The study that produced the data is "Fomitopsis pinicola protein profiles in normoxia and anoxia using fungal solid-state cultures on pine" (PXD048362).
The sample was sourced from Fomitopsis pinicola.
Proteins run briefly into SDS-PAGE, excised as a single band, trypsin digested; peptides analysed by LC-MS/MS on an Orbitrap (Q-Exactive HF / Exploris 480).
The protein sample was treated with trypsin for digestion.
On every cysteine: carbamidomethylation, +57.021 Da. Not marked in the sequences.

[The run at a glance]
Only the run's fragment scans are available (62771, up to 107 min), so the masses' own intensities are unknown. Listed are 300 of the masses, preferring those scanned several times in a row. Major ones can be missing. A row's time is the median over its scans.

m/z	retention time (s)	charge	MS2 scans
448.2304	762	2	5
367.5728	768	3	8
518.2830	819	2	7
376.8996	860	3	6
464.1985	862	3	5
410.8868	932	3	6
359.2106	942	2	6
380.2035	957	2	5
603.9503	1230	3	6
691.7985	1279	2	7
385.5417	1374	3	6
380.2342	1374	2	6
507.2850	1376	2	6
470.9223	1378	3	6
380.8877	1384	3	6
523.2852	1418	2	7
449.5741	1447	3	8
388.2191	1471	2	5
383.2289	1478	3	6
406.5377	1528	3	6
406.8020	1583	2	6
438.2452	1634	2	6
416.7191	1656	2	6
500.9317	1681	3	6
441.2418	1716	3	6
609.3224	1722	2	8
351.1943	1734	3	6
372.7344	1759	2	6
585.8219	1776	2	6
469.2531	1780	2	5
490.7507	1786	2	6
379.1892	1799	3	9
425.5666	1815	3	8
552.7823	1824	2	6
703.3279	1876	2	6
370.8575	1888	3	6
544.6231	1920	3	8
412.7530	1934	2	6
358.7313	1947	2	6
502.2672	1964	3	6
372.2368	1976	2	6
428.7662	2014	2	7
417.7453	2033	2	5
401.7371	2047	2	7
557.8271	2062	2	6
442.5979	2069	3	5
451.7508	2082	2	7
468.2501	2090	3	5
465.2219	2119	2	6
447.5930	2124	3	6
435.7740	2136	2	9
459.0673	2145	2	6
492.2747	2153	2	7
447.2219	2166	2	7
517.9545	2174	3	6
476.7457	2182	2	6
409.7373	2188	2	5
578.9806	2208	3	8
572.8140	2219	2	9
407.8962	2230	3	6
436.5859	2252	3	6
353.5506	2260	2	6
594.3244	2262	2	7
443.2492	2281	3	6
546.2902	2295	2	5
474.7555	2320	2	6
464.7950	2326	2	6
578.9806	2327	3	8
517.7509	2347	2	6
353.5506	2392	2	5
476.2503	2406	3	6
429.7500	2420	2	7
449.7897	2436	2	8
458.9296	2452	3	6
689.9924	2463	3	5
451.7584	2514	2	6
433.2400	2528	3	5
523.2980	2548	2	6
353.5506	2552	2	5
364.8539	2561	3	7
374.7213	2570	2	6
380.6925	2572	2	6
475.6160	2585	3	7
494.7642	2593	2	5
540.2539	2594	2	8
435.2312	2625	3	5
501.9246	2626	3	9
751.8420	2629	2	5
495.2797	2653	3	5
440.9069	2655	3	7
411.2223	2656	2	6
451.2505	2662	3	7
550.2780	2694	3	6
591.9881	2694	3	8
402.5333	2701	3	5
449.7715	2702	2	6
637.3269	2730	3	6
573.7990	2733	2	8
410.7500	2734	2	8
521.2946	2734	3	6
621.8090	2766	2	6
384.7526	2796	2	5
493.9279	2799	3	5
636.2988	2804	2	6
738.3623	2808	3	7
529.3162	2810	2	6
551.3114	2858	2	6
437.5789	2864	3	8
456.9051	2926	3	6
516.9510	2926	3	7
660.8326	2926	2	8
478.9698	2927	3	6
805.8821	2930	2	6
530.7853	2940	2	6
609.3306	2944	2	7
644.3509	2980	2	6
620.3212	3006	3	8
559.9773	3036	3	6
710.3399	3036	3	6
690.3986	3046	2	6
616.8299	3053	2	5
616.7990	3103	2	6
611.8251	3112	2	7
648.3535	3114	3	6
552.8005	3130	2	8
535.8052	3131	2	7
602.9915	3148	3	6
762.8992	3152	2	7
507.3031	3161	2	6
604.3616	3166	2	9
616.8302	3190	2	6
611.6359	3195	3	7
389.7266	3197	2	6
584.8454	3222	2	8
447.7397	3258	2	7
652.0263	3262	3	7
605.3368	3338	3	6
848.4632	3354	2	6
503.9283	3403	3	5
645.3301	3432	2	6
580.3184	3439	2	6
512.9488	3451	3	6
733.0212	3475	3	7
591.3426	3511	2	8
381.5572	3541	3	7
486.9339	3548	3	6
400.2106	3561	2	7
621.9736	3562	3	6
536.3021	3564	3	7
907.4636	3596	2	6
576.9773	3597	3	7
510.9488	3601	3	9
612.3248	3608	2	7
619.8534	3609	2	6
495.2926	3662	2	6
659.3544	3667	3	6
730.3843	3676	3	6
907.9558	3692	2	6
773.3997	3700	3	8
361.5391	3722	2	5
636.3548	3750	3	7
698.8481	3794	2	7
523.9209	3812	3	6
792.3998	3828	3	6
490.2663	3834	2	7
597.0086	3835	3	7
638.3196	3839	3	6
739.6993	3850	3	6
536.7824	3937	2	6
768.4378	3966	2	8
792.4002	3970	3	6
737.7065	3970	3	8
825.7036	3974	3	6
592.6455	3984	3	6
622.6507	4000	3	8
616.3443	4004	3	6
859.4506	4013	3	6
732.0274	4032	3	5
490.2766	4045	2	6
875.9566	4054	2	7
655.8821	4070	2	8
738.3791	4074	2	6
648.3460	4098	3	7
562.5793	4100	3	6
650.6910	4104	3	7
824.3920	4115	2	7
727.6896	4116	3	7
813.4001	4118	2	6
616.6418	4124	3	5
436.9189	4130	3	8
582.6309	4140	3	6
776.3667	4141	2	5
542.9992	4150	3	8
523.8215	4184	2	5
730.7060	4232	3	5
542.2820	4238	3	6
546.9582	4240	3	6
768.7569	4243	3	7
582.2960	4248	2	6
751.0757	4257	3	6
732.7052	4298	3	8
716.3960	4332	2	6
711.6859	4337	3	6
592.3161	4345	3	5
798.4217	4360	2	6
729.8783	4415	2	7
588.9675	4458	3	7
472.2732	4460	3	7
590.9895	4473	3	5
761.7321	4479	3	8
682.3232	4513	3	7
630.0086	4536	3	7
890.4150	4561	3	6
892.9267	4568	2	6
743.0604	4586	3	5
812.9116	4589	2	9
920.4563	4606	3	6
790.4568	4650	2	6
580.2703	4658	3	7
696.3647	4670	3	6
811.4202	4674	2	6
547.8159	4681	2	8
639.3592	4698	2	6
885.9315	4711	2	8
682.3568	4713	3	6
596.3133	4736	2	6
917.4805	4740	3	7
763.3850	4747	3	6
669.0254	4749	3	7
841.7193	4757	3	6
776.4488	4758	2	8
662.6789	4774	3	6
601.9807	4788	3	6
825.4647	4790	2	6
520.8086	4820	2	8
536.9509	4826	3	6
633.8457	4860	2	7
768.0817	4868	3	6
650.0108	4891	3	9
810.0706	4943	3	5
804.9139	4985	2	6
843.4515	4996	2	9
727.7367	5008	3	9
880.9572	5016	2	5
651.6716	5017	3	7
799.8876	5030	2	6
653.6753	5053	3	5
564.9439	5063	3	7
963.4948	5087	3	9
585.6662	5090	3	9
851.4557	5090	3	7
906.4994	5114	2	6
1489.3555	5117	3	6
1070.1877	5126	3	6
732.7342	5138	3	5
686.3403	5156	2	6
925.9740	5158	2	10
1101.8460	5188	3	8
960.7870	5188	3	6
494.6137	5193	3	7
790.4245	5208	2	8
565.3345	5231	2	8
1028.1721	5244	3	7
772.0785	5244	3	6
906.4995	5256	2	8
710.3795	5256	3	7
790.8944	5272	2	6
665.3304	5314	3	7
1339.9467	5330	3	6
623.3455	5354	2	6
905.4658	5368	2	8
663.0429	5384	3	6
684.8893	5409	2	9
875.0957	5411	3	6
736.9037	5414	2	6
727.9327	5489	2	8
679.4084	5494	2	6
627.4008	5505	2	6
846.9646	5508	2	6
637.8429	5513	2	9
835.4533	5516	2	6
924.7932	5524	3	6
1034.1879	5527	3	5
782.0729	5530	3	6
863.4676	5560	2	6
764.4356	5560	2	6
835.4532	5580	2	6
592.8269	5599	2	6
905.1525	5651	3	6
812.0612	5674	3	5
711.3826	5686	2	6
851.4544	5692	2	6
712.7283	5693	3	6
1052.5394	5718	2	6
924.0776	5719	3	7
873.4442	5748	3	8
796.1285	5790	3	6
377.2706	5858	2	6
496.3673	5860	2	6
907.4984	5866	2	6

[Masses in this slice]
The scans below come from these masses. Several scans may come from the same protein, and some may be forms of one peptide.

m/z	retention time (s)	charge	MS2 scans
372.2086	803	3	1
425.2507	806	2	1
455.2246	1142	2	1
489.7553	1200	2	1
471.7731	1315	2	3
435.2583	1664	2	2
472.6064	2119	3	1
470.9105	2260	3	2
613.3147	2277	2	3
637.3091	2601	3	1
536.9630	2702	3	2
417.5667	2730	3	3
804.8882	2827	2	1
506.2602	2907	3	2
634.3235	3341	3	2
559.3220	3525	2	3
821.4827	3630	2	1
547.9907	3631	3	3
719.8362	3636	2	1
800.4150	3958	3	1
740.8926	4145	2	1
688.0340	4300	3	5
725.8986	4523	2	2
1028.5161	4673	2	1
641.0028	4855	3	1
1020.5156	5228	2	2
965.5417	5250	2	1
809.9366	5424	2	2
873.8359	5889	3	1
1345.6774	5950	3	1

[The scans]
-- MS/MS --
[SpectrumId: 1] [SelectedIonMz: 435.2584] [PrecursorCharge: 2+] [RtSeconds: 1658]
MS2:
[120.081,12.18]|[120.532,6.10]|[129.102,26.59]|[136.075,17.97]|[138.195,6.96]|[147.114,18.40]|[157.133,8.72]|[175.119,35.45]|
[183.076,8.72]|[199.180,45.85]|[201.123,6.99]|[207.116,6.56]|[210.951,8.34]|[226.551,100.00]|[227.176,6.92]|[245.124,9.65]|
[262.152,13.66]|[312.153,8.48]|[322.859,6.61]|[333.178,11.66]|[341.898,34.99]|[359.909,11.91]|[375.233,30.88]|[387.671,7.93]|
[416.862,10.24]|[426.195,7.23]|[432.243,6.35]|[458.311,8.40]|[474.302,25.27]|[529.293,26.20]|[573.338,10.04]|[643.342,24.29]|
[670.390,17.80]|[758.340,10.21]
Call: IINPVDAK, probability 99%
Peak identities: [(129.102, "y1-H2O"), (147.114, "y1"), (199.180, "a2"), (201.123, "y2-NH3"), (227.176, "b2"), (333.178, "y3"), (432.243, "y4"), (529.293, "y5"), (643.342, "y6")]

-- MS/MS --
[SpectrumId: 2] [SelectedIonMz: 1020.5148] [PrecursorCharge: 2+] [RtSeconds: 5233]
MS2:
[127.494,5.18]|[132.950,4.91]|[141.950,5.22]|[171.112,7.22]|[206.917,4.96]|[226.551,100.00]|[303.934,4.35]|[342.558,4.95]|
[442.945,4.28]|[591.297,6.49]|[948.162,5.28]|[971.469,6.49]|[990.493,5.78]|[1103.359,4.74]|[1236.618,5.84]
Call: AVNLDGSFFVTQAVANQMK, probability 60%
Peak identities: [(171.112, "b2"), (591.297, "y5"), (990.493, "y9"), (1236.618, "y11")]

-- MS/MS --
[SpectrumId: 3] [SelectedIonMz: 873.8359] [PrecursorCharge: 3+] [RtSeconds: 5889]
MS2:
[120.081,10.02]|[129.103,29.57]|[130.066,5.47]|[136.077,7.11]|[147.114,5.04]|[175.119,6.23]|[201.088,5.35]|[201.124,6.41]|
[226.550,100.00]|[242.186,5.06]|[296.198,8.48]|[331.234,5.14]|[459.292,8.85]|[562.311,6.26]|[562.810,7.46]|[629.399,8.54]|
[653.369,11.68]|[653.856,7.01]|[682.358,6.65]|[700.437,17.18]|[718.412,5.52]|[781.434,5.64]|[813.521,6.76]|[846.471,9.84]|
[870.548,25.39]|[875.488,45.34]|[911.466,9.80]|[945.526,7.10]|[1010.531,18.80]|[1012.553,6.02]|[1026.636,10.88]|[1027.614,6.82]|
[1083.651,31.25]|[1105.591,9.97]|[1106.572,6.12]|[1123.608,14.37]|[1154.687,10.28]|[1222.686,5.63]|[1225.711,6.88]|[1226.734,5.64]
Call: AELKPGEWVLVTAAAGGVGIAAVQLAK, probability 99%
Peak identities: [(129.103, "y1-H2O"), (147.114, "y1"), (201.088, "b2"), (201.124, "y2-NH3"), (242.186, "int. LK"), (331.234, "y3"), (459.292, "y4"), (562.311, "b10 2+"), (562.810, "b10 2+ M+1"), (629.399, "y6"), (653.369, "b12-H2O 2+"), (653.856, "b12-NH3 2+"), (682.358, "int. PGEWVL"), (700.437, "y7"), (813.521, "y8"), (870.548, "y9"), (875.488, "b18 2+"), (911.466, "b8"), (1010.531, "b9"), (1026.636, "y11"), (1083.651, "y12"), (1105.591, "b10-H2O"), (1106.572, "b10-NH3"), (1123.608, "b10"), (1154.687, "y13"), (1222.686, "b11"), (1225.711, "y14")]

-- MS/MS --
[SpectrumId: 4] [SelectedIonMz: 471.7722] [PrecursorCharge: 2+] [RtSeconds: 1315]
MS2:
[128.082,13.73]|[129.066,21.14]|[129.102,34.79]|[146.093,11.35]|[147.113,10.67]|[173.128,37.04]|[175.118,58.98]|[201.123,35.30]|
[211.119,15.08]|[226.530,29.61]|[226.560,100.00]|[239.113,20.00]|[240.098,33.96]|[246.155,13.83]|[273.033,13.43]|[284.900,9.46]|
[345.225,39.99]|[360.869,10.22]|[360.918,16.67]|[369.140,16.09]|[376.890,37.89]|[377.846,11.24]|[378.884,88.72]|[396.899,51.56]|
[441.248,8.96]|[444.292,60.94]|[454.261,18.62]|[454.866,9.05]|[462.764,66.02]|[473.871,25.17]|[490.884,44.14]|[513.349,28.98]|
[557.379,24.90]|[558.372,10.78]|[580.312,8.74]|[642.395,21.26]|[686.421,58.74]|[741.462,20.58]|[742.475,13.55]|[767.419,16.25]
Call: QQEIVVAR, probability 99%
Peak identities: [(175.118, "y1"), (239.113, "b2-H2O"), (240.098, "b2-NH3"), (246.155, "y2"), (345.225, "y3"), (369.140, "b3-NH3"), (444.292, "y4"), (462.764, "prec-H2O 2+"), (557.379, "y5"), (580.312, "b5-H2O"), (686.421, "y6")]

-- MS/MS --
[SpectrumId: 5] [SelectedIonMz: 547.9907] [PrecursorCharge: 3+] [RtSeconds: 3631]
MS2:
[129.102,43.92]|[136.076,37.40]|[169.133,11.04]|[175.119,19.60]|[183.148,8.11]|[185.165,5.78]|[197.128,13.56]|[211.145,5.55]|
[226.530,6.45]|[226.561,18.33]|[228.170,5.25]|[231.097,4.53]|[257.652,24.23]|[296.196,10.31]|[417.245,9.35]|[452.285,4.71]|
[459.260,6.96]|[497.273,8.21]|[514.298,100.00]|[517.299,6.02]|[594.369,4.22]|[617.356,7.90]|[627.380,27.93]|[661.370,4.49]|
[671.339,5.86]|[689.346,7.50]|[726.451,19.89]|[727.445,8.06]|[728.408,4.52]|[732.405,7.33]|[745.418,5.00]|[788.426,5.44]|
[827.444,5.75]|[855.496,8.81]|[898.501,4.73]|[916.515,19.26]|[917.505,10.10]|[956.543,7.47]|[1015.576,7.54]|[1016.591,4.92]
Call: VKPVVYTEVLPLER, probability 98%
Peak identities: [(136.076, "Imm-Y"), (169.133, "int. PV-CO"), (175.119, "y1"), (197.128, "int. PV"), (211.145, "b2-NH3"), (228.170, "b2"), (231.097, "int. TE"), (257.652, "y4 2+"), (296.196, "int. PVV"), (417.245, "y3"), (459.260, "int. PVVY"), (497.273, "y4-NH3"), (514.298, "y4"), (627.380, "y5"), (689.346, "int. PVVYTE"), (726.451, "y6"), (855.496, "y7"), (898.501, "b8-H2O"), (916.515, "b8"), (956.543, "y8"), (1015.576, "b9")]

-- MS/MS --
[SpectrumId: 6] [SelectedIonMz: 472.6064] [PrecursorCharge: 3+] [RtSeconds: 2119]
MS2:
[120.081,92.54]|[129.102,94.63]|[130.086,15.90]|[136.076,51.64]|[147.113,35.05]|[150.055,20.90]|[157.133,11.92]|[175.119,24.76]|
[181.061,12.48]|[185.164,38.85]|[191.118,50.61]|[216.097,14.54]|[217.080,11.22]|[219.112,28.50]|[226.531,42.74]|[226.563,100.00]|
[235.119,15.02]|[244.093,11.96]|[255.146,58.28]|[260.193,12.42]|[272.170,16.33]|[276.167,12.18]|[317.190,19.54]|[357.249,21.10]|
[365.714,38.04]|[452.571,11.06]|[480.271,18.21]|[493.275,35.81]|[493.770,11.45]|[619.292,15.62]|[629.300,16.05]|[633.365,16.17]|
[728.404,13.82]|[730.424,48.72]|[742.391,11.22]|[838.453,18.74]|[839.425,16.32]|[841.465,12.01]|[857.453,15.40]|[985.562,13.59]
Call: AFVIKEYAHPLK, probability 99%
Peak identities: [(120.081, "Imm-F"), (129.102, "y1-H2O"), (130.086, "y1-NH3"), (136.076, "Imm-Y"), (147.113, "y1"), (191.118, "a2"), (219.112, "b2"), (260.193, "y2"), (357.249, "y3"), (493.275, "y8 2+"), (728.404, "y6"), (839.425, "y7-H2O"), (857.453, "y7"), (985.562, "y8")]

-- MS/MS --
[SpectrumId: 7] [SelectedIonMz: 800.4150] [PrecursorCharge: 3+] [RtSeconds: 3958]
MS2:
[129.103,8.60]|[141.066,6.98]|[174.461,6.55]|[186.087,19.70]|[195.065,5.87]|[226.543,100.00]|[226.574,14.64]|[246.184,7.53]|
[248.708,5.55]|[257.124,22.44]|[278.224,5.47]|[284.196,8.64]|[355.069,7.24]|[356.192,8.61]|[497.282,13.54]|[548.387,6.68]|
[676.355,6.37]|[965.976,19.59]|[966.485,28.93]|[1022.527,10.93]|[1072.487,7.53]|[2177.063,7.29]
Call: ANAVLPGTIATDINKEDLSDDVK, probability 90%
Peak identities: [(129.103, "y1-H2O"), (186.087, "b2"), (246.184, "y2"), (257.124, "b3"), (284.196, "int. AVL"), (356.192, "b4"), (676.355, "y6"), (965.976, "y18 2+"), (966.485, "y18 2+ M+1"), (1022.527, "y19 2+")]

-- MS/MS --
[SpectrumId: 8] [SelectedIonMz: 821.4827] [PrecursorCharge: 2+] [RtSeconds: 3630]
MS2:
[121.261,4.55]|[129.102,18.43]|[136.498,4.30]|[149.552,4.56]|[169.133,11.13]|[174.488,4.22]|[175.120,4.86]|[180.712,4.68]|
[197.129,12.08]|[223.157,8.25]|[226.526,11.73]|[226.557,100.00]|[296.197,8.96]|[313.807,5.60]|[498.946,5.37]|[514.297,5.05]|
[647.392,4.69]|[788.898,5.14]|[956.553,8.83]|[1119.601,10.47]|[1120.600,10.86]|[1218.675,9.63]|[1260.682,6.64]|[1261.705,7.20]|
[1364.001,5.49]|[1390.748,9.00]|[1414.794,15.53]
Same neutral mass as scan 5, in a different charge state and at about the same time. Recurring here: that scan's y1, y4 and y8.
Call: VKPVVYTEVLPLER, probability 90%
Peak identities: [(175.120, "y1"), (514.297, "y4"), (956.553, "y8"), (1119.601, "y9"), (1120.600, "y9 M+1"), (1218.675, "y10"), (1414.794, "y12")]

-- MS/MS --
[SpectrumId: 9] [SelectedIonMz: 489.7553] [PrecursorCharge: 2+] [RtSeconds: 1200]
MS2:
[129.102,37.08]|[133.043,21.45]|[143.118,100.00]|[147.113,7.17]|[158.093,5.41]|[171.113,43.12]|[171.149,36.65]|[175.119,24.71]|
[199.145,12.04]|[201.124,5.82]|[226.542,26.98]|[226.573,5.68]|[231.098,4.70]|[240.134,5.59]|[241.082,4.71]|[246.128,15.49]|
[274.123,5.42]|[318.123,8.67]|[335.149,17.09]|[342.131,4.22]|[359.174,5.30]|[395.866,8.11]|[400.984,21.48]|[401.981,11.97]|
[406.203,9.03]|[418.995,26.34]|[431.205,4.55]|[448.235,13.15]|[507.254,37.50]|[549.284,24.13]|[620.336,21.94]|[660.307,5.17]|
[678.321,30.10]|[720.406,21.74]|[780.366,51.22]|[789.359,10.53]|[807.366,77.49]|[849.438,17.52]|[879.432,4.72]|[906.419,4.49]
Call: VVCITGSSR, probability 99%
Peak identities: [(133.043, "Imm-C(cam)"), (158.093, "y1-NH3"), (171.149, "a2"), (175.119, "y1"), (199.145, "b2"), (359.174, "b3"), (406.203, "y4"), (507.254, "y5"), (620.336, "y6"), (780.366, "y7"), (879.432, "y8")]
Apparently also in the isolation window: AVEETLCR/2 at m/z 489.24, with b2 171.113, y2 335.149, y3 448.235, y4 549.284, y5 678.321, y6 807.366

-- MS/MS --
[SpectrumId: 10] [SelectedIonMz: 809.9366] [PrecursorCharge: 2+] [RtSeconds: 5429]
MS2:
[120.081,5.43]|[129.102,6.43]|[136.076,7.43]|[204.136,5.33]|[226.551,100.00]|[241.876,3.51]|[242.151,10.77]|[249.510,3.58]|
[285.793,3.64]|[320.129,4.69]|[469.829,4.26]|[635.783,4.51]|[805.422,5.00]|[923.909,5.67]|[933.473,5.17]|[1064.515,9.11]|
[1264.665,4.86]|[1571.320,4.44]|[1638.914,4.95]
Call: AGILSLMQSCAVALGK, probability 90%
Peak identities: [(129.102, "y1-H2O"), (204.136, "y2"), (242.151, "b3"), (805.422, "y8"), (933.473, "y9"), (1064.515, "y10")]

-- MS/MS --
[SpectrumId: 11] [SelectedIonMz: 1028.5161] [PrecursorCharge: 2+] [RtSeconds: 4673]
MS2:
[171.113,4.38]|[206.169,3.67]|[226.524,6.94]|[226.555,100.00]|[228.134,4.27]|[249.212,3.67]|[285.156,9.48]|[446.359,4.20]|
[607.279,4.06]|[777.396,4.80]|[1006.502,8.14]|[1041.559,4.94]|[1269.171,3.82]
Call: AVNLDGSFFVTQAVANQM[Oxidation]K, probability 90%
Peak identities: [(171.113, "b2"), (285.156, "b3"), (607.279, "y5"), (777.396, "y7"), (1006.502, "y9")]

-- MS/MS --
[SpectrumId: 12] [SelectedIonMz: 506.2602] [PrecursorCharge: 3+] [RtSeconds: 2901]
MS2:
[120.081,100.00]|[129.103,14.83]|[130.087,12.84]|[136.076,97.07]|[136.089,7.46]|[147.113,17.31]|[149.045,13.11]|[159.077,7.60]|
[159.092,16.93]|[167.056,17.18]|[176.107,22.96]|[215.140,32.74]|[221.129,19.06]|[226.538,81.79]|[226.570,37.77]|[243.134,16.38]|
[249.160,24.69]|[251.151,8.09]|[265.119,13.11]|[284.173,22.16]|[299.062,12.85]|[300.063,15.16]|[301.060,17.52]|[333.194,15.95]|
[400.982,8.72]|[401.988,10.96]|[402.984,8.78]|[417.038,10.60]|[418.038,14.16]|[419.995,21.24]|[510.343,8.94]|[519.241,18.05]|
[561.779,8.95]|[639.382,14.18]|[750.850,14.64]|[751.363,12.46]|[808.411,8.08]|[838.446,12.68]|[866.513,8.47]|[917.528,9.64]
Call: FTEDGTNLELLHK, probability 90%
Peak identities: [(120.081, "Imm-F"), (129.103, "y1-H2O"), (130.087, "y1-NH3"), (147.113, "y1"), (221.129, "a2"), (284.173, "y2"), (510.343, "y4"), (639.382, "y5"), (866.513, "y7")]

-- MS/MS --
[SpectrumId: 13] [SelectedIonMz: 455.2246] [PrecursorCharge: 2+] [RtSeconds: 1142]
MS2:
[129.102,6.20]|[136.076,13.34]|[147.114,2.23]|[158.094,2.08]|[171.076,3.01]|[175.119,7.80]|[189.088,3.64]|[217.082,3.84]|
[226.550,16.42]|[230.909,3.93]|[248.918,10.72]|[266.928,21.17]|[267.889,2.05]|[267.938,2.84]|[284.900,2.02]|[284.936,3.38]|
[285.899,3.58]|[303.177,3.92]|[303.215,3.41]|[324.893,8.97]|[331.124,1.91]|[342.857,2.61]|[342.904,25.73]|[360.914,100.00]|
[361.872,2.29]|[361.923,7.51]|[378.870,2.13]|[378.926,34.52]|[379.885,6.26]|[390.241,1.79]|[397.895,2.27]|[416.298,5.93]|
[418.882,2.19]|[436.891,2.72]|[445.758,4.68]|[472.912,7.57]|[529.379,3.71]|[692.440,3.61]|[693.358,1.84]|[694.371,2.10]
Call: TDNYIAGR, probability 90%
Peak identities: [(136.076, "Imm-Y"), (158.094, "y1-NH3"), (175.119, "y1"), (189.088, "a2"), (217.082, "b2"), (303.177, "y3"), (331.124, "b3"), (693.358, "y6")]

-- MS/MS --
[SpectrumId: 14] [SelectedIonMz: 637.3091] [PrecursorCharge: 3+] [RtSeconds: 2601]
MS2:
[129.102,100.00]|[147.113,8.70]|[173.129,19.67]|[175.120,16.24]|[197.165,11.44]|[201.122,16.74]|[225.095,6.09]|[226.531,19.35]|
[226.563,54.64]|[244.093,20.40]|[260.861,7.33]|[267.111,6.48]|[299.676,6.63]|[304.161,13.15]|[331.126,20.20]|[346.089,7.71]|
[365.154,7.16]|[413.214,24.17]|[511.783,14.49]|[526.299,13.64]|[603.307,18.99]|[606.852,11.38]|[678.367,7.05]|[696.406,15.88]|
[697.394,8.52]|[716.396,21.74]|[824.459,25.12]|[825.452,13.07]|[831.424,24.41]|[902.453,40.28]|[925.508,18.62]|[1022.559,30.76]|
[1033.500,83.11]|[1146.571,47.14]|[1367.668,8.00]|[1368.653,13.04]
Call: ISDQVDDDPTGAGILHEK, probability 99%
Peak identities: [(129.102, "y1-H2O"), (147.113, "y1"), (173.129, "a2"), (201.122, "b2"), (331.126, "int. SDQ"), (346.089, "int. DDD"), (413.214, "y3"), (511.783, "y10 2+"), (526.299, "y4"), (696.406, "y6"), (824.459, "y8"), (925.508, "y9"), (1022.559, "y10")]

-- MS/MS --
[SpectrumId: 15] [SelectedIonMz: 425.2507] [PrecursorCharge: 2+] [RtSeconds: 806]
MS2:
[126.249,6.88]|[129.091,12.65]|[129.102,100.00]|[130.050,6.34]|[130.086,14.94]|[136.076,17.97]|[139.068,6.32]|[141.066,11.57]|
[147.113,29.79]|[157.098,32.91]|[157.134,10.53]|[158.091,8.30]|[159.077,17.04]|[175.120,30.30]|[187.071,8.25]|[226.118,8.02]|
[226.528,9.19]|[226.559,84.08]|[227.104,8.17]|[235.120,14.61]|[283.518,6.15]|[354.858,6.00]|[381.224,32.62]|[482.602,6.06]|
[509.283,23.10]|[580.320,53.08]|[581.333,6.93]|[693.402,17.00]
Call: GVLAGAPHK, probability 99%
Peak identities: [(129.102, "a2"), (130.086, "y1-NH3"), (147.113, "y1"), (157.098, "b2"), (226.118, "int. GAP"), (235.120, "int. PH"), (381.224, "y3"), (509.283, "y5"), (580.320, "y6"), (693.402, "y7")]

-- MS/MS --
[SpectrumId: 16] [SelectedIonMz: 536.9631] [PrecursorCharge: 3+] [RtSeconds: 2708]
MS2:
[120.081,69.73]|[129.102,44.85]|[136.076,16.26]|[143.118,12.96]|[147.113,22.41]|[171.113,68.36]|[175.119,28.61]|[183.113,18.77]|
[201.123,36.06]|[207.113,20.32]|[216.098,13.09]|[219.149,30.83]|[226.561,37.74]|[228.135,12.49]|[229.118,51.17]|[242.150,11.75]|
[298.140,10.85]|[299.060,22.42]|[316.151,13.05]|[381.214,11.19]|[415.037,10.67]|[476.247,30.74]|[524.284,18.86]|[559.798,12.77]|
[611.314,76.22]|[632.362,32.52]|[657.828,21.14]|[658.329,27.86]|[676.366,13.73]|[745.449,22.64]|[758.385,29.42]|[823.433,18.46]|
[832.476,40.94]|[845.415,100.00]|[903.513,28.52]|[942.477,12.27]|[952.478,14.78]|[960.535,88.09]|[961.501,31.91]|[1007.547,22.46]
Call: VFGAVQGAYADKLAAK, probability 60%
Peak identities: [(120.081, "Imm-F"), (129.102, "y1-H2O"), (136.076, "Imm-Y"), (147.113, "y1"), (201.123, "y2-NH3"), (219.149, "a2"), (559.798, "y11-NH3 2+"), (1007.547, "y10")]
Apparently also in the isolation window: LDSFSSVYR/2 at m/z 537.27, with y1 175.119, b2 229.118, b3 316.151, y4 524.284, y5 611.314, y6 758.385, y7 845.415

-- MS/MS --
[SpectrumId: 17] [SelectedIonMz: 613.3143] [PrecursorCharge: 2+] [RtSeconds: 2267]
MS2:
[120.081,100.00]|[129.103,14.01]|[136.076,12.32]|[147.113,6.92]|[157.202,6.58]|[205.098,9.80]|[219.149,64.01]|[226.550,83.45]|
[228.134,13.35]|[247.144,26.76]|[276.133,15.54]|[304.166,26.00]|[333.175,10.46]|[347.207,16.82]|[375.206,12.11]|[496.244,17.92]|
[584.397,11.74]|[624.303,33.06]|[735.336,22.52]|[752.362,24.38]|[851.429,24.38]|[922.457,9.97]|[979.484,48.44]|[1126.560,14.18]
Call: VFGAVQGAYADK, probability 99%
Peak identities: [(120.081, "Imm-F"), (129.103, "y1-H2O"), (136.076, "Imm-Y"), (147.113, "y1"), (205.098, "int. FG"), (219.149, "a2"), (228.134, "int. VQ"), (247.144, "b2"), (276.133, "int. FGA"), (304.166, "b3"), (333.175, "y3"), (347.207, "a4"), (375.206, "b4"), (496.244, "y4"), (624.303, "y6"), (735.336, "y7-NH3"), (752.362, "y7"), (851.429, "y8"), (922.457, "y9"), (979.484, "y10"), (1126.560, "y11")]

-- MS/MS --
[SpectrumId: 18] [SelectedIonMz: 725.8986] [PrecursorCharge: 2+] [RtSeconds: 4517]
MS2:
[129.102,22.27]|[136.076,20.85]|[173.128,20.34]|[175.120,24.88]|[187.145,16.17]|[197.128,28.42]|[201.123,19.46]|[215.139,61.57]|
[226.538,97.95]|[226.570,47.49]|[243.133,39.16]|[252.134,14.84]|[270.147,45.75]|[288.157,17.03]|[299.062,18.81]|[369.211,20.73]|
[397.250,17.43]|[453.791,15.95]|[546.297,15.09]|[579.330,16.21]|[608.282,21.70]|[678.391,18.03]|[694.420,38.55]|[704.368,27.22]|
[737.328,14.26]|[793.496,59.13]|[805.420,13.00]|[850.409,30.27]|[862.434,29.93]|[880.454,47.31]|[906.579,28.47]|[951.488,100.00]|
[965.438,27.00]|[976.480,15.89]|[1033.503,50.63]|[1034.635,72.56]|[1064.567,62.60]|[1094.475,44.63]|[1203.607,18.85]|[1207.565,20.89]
Call: VSTVIASDVFGSIR, probability 99%
Peak identities: [(175.120, "y1"), (270.147, "b3-H2O"), (288.157, "b3"), (369.211, "b4-H2O"), (579.330, "y5"), (678.391, "y6"), (862.434, "y8-H2O"), (880.454, "y8"), (951.488, "y9"), (1064.567, "y10")]
Apparently also in the isolation window: ELIEDLESMSQR/2 at m/z 725.35, with b2 243.133, y5 608.282, y6 737.328, y7 850.409, y8 965.438, y9 1094.475, y10 1207.565

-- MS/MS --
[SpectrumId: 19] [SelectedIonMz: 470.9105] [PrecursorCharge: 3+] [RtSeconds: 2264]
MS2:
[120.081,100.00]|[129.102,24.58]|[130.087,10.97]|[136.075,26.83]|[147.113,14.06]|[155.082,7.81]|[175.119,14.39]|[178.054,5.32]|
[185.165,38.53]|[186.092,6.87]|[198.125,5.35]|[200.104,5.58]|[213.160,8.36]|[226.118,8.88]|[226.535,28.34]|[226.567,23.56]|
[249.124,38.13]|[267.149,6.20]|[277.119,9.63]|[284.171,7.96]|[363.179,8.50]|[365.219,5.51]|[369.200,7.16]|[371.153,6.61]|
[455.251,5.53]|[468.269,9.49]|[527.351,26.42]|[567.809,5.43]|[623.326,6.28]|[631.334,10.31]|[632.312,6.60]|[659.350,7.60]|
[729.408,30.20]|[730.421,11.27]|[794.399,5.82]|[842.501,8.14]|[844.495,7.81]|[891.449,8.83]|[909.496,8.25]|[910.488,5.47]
Call: FEPQHIFEVHK, probability 99%
Peak identities: [(120.081, "Imm-F"), (129.102, "y1-H2O"), (130.087, "y1-NH3"), (147.113, "y1"), (249.124, "a2"), (267.149, "y2-NH3"), (277.119, "b2"), (284.171, "y2"), (363.179, "int. PQH"), (455.251, "y7 2+"), (567.809, "y9 2+"), (623.326, "y10-H2O 2+"), (659.350, "y5"), (909.496, "y7")]
Apparently also in the isolation window: AQGFDPYYVGHR/3 at m/z 470.56, with y1 175.119, b2 200.104, y3 369.200, y4 468.269, y5 631.334, y6 794.399, y7 891.449

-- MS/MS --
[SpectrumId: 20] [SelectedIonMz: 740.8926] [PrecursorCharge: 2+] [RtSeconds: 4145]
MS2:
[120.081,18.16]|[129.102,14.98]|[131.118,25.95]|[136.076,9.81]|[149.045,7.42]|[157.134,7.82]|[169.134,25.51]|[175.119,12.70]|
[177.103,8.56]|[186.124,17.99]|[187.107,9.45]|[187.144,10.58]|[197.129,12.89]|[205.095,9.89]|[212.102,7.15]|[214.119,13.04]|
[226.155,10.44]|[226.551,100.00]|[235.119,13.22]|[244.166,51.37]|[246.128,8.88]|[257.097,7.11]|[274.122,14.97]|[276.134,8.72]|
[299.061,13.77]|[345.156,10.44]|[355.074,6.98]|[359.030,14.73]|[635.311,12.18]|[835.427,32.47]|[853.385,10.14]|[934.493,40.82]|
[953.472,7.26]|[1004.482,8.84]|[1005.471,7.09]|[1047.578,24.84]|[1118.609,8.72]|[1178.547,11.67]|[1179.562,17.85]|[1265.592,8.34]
Call: GFASAIVSLSTQGSR, probability 99%
Peak identities: [(120.081, "Imm-F"), (175.119, "y1"), (177.103, "a2"), (205.095, "b2"), (276.134, "b3"), (345.156, "b4-H2O"), (635.311, "y6"), (835.427, "y8"), (934.493, "y9"), (1047.578, "y10"), (1118.609, "y11")]

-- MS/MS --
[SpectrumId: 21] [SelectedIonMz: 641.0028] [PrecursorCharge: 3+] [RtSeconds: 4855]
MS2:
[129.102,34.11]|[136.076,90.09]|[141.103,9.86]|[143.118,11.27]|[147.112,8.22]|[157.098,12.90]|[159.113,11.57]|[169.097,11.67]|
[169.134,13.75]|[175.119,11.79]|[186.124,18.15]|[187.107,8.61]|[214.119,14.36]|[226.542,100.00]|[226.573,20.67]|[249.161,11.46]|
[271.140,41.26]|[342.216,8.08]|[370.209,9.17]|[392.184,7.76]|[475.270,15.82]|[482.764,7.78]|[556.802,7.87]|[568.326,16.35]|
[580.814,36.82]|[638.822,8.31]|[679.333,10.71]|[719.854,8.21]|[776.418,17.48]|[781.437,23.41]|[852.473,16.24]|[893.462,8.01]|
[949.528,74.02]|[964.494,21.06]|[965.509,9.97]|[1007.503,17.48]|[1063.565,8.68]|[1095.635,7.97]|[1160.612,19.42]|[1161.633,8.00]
Call: GVNVIYDPVGMIKDCLK, probability 99%
Peak identities: [(129.102, "a2"), (136.076, "Imm-Y"), (147.112, "y1"), (157.098, "b2"), (271.140, "b3"), (342.216, "a4"), (370.209, "b4"), (392.184, "int. IYD"), (580.814, "y10 2+"), (719.854, "y12 2+"), (964.494, "y8"), (1063.565, "y9"), (1160.612, "y10")]
Apparently also in the isolation window: GLYPANVVFFR/2 at m/z 641.85, with y1 175.119, y4 568.326, y6 781.437, y7 852.473, y8 949.528

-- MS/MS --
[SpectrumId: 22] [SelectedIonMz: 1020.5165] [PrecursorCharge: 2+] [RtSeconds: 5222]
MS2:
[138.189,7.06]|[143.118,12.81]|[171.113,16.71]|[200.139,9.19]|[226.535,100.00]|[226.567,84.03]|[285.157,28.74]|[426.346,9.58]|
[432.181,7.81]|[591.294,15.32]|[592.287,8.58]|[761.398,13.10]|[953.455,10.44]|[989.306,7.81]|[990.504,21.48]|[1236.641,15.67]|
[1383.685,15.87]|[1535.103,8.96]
Relative to scan 11, this peptide measures about 16.00 Da lighter. Recurring here: scan 11's b2 and b3. Shifted by that mass: that scan's y5 to 591.294, y7 to 761.398, y9 to 990.504.
Call: AVNLDGSFFVTQAVANQMK, probability 90%
Peak identities: [(143.118, "a2"), (171.113, "b2"), (285.157, "b3"), (591.294, "y5"), (761.398, "y7"), (990.504, "y9"), (1236.641, "y11")]

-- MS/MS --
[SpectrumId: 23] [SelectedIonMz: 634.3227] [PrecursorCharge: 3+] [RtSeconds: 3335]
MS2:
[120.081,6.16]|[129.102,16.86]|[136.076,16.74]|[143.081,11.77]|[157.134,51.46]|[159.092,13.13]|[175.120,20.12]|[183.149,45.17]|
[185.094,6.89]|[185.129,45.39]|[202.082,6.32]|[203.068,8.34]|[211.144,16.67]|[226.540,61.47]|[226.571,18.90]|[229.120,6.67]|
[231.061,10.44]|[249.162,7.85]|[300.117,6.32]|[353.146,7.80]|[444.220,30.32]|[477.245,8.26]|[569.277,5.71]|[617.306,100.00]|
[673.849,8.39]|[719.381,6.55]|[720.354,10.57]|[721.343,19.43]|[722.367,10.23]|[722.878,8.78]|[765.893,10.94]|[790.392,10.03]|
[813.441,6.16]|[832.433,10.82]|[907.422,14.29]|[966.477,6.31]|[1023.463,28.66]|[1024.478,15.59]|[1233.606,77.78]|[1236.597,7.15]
Call: IAADSPIPIGCSFKPGDR, probability 99%
Peak identities: [(120.081, "Imm-F"), (143.081, "int. AA"), (157.134, "a2"), (175.120, "y1"), (183.149, "int. PI-CO"), (185.094, "int. SP"), (185.129, "b2"), (203.068, "int. DS"), (211.144, "int. PI"), (300.117, "int. DSP"), (444.220, "y4"), (617.306, "y11 2+"), (673.849, "y12 2+"), (719.381, "y6"), (722.367, "y13 2+"), (765.893, "y14 2+"), (1023.463, "y9"), (1233.606, "y11")]

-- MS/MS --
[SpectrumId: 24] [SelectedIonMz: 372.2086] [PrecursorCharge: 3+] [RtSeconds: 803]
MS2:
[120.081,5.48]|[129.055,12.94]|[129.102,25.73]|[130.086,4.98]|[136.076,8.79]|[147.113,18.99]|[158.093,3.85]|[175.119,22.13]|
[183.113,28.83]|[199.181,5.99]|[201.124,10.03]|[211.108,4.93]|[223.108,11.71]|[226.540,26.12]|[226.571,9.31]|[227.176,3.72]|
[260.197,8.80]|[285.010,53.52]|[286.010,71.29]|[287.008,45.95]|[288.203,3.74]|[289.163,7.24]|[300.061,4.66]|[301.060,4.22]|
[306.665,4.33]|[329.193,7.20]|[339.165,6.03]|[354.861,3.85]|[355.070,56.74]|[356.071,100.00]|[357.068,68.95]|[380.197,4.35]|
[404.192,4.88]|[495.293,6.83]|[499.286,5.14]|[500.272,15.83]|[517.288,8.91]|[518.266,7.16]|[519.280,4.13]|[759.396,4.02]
Call: NKLFSHNVR, probability 30% or KRAPPEGFGR, probability 15%
More than one peptide fits the precursor and some of the fragments.
Peak identities (first sequence): [(120.081, "Imm-F"), (158.093, "y1-NH3"), (175.119, "y1"), (306.665, "y5 2+"), (380.197, "y6 2+"), (759.396, "y6")]

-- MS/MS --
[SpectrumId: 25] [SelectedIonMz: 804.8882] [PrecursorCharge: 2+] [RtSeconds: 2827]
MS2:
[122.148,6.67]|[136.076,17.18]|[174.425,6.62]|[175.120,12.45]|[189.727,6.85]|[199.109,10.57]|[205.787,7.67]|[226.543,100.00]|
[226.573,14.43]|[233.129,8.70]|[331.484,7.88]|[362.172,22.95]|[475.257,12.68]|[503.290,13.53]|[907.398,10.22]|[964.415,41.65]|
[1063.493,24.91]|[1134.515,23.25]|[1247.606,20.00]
Call: TPYLAVGCEDQTVR, probability 99%
Peak identities: [(136.076, "Imm-Y"), (175.120, "y1"), (199.109, "b2"), (362.172, "b3"), (475.257, "b4"), (503.290, "y4"), (907.398, "y7"), (964.415, "y8"), (1063.493, "y9"), (1134.515, "y10"), (1247.606, "y11")]

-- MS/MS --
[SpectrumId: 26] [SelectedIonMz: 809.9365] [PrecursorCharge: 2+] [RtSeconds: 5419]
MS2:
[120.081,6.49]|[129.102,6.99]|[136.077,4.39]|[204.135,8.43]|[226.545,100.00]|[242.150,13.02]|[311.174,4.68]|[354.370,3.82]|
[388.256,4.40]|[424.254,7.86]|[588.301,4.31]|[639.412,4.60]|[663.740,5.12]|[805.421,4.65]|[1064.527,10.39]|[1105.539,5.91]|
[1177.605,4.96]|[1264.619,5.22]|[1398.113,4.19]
The same precursor as scan 10 and at about the same time. The peaks in common include scan 10's b3, y2, y8 and y10.
Call: AGILSLMQSCAVALGK, probability 90%
Peak identities: [(129.102, "y1-H2O"), (204.135, "y2"), (242.150, "b3"), (388.256, "y4"), (424.254, "b5-H2O"), (805.421, "y8"), (1064.527, "y10"), (1177.605, "y11"), (1264.619, "y12")]

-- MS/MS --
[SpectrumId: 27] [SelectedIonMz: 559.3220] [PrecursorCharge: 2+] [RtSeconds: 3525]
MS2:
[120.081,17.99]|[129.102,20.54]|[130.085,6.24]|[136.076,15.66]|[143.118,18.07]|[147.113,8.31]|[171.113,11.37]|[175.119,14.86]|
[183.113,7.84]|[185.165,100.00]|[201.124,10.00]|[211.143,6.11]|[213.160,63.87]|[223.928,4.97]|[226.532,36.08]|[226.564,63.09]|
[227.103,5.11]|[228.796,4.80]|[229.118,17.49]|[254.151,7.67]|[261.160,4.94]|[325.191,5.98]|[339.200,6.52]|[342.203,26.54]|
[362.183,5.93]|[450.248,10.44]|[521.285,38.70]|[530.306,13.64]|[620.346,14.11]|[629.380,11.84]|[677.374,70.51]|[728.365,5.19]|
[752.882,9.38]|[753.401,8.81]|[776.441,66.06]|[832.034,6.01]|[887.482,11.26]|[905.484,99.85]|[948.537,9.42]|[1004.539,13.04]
Call: IVEVGVAAFGR, probability 99%
Peak identities: [(120.081, "Imm-F"), (143.118, "int. VA-CO"), (171.113, "int. VA"), (175.119, "y1"), (185.165, "a2"), (201.124, "int. VE-CO"), (213.160, "b2"), (229.118, "int. VE"), (342.203, "b3"), (362.183, "y3-NH3"), (450.248, "y4"), (521.285, "y5"), (620.346, "y6"), (677.374, "y7"), (776.441, "y8"), (905.484, "y9")]

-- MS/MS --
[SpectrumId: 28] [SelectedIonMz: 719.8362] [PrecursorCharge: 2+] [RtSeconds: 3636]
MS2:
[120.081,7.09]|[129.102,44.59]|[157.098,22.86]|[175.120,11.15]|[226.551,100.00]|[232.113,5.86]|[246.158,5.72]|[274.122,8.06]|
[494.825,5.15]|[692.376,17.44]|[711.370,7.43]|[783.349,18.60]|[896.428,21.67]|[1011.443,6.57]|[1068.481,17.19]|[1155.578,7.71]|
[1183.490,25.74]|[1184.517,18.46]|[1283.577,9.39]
Call: GVVDGDLCETFAR, probability 99%
Peak identities: [(120.081, "Imm-F"), (129.102, "a2"), (157.098, "b2"), (175.120, "y1"), (246.158, "y2"), (274.122, "int. LC"), (783.349, "y6"), (896.428, "y7"), (1011.443, "y8"), (1068.481, "y9"), (1183.490, "y10")]

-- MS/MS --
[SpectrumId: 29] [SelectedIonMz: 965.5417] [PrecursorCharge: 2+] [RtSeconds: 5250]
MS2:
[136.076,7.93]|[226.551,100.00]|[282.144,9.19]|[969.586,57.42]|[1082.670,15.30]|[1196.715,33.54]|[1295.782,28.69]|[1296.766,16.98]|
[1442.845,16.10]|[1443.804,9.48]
Call: TSPTTFVNIGLQNGVLLR, probability 90%
Peak identities: [(969.586, "y9"), (1082.670, "y10"), (1196.715, "y11"), (1295.782, "y12"), (1442.845, "y13")]

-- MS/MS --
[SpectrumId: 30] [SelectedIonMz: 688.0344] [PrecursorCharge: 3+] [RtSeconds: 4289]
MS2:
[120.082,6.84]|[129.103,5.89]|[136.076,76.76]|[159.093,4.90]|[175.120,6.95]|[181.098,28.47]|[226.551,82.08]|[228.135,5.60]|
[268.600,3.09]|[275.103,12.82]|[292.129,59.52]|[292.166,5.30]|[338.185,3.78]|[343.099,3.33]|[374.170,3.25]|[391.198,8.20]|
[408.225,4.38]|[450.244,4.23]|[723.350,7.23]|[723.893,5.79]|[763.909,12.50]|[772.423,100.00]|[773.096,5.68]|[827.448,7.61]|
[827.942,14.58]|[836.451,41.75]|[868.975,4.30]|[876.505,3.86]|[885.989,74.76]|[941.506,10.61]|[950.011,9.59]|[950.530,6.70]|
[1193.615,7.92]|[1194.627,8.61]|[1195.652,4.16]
Call: YQVQPPRPFILGSEFAGR, probability 99%
Peak identities: [(120.082, "Imm-F"), (136.076, "Imm-Y"), (175.120, "y1"), (228.135, "int. QV"), (275.103, "b2-NH3"), (292.129, "b2"), (374.170, "b3-NH3"), (391.198, "b3"), (450.244, "y4"), (723.350, "y7"), (723.893, "y13 2+"), (763.909, "y14-NH3 2+"), (772.423, "y14 2+"), (827.448, "y15-H2O 2+"), (827.942, "y15-NH3 2+"), (836.451, "y15 2+"), (885.989, "y16 2+"), (941.506, "y17-NH3 2+"), (950.011, "y17 2+"), (1193.615, "y11"), (1194.627, "y11 M+1")]

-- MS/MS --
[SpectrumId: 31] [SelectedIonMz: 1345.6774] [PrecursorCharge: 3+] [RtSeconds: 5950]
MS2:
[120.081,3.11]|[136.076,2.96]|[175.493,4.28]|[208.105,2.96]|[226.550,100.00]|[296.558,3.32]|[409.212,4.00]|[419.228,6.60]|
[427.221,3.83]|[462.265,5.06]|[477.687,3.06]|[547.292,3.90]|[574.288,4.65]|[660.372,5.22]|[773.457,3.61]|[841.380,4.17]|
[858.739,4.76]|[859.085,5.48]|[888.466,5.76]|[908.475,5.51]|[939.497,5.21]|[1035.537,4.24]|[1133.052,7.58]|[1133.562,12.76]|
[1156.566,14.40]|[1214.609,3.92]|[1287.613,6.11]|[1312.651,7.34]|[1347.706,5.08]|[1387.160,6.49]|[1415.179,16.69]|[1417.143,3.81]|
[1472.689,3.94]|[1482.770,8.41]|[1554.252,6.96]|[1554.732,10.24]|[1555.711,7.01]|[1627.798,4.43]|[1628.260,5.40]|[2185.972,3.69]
Call: ISLSDDAPEPKPAEDEVLVEVFTAGLNYFDILQSQGK, probability 60%
Peak identities: [(120.081, "Imm-F"), (136.076, "Imm-Y"), (419.228, "y4"), (547.292, "y5"), (660.372, "y6"), (773.457, "y7"), (888.466, "y8"), (1035.537, "y9"), (1312.651, "y11"), (1482.770, "y13")]

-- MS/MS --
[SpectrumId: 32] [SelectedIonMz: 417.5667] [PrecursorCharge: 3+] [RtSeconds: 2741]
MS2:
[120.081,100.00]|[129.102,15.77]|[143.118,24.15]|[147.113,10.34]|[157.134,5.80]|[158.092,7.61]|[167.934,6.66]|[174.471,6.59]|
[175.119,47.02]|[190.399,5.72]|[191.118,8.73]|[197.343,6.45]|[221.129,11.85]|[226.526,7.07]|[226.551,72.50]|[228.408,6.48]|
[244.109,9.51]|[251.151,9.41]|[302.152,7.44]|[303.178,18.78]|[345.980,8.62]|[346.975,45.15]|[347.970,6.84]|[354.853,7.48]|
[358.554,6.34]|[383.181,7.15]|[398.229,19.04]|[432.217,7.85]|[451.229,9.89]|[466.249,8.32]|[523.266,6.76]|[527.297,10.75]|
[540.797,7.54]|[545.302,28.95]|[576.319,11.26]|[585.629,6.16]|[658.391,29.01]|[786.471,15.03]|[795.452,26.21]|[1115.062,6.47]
Call: VADGLHLLEQR, probability 99%
Peak identities: [(143.118, "a2"), (158.092, "y1-NH3"), (175.119, "y1"), (303.178, "y2"), (398.229, "y6 2+"), (432.217, "y3"), (527.297, "y4-H2O"), (540.797, "y9 2+"), (545.302, "y4"), (576.319, "y10 2+"), (658.391, "y5"), (795.452, "y6")]

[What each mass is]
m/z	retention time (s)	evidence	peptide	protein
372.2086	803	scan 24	NKLFSHNVR (only a guess)	AMP deaminase (S8DVA5), if the peptide is right
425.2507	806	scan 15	GVLAGAPHK	Pre-mRNA-splicing factor RSE1 (S8EML1)
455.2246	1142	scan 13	TDNYIAGR	AMP deaminase (S8DVA5)
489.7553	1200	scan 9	VVCITGSSR	NAD-binding protein (S8FRI0)
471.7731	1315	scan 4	QQEIVVAR	Pre-mRNA-splicing factor RSE1 (S8EML1)
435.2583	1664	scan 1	IINPVDAK	Pre-mRNA-splicing factor RSE1 (S8EML1)
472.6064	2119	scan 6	AFVIKEYAHPLK	NAD-binding protein (S8FUZ9)
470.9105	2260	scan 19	FEPQHIFEVHK	NAD-binding protein (S8FUZ9)
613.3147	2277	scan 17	VFGAVQGAYADK	NAD-binding protein (S8FUZ9)
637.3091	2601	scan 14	ISDQVDDDPTGAGILHEK	Pre-mRNA-splicing factor RSE1 (S8EML1)
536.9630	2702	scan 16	VFGAVQGAYADKLAAK (uncertain)	NAD-binding protein (S8FUZ9), if the peptide is right
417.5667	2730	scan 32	VADGLHLLEQR	NAD-binding protein (S8FUZ9)
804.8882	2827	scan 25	TPYLAVGCEDQTVR	Pre-mRNA-splicing factor RSE1 (S8EML1)
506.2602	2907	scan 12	FTEDGTNLELLHK	Pre-mRNA-splicing factor RSE1 (S8EML1)
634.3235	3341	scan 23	IAADSPIPIGCSFKPGDR	NAD-binding protein (S8FUZ9)
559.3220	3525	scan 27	IVEVGVAAFGR	NAD-binding protein (S8FRI0)
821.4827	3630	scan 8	VKPVVYTEVLPLER	NAD-binding protein (S8FUZ9)
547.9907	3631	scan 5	VKPVVYTEVLPLER	NAD-binding protein (S8FUZ9)
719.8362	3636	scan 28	GVVDGDLCETFAR	Pre-mRNA-splicing factor RSE1 (S8EML1)
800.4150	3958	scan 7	ANAVLPGTIATDINKEDLSDDVK	NAD-binding protein (S8FRI0)
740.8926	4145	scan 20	GFASAIVSLSTQGSR	Pre-mRNA-splicing factor RSE1 (S8EML1)
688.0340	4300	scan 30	YQVQPPRPFILGSEFAGR	NAD-binding protein (S8FUZ9)
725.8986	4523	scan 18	VSTVIASDVFGSIR	Pre-mRNA-splicing factor RSE1 (S8EML1)
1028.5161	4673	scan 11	AVNLDGSFFVTQAVANQM[Oxidation]K	NAD-binding protein (S8FRI0)
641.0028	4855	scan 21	GVNVIYDPVGMIKDCLK	NAD-binding protein (S8FUZ9)
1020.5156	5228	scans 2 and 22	AVNLDGSFFVTQAVANQMK	NAD-binding protein (S8FRI0)
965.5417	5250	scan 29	TSPTTFVNIGLQNGVLLR	Pre-mRNA-splicing factor RSE1 (S8EML1)
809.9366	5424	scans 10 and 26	AGILSLMQSCAVALGK	NAD-binding protein (S8FRI0)
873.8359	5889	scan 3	AELKPGEWVLVTAAAGGVGIAAVQLAK	NAD-binding protein (S8FUZ9)
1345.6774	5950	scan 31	ISLSDDAPEPKPAEDEVLVEVFTAGLNYFDILQSQGK (uncertain)	NAD-binding protein (S8FUZ9), if the peptide is right

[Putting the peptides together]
- Scans 1, 4, 12, 14, 15, 18, 20, 25, 28 and 29: 10 peptides of Pre-mRNA-splicing factor RSE1 (FOMPIDRAFT_95487, S8EML1, Fomitopsis schrenkii). These scans cover residues 27-34, 50-63, 617-630, 668-685, 863-870, 925-937, 980-994, 1057-1083 and 1167-1179 of its 1213 residues.
- Scans 3, 5, 6, 8, 17, 19, 21, 23, 30 and 32: 9 peptides of NAD-binding protein (FOMPIDRAFT_159638, S8FUZ9, Fomitopsis schrenkii). These scans cover residues 3-14, 52-99, 137-163, 211-227, 271-281 and 292-316 of its 337 residues. Scans 16 and 31 may belong here too.
- Scans 7, 9, 10, 11, 22, 26 and 27: 5 peptides of NAD-binding protein (FOMPIDRAFT_87758, S8FRI0, Fomitopsis schrenkii). These scans cover residues 9-17, 81-91, 120-138, 170-185 and 190-212 of its 262 residues. Scan 2 may belong here too.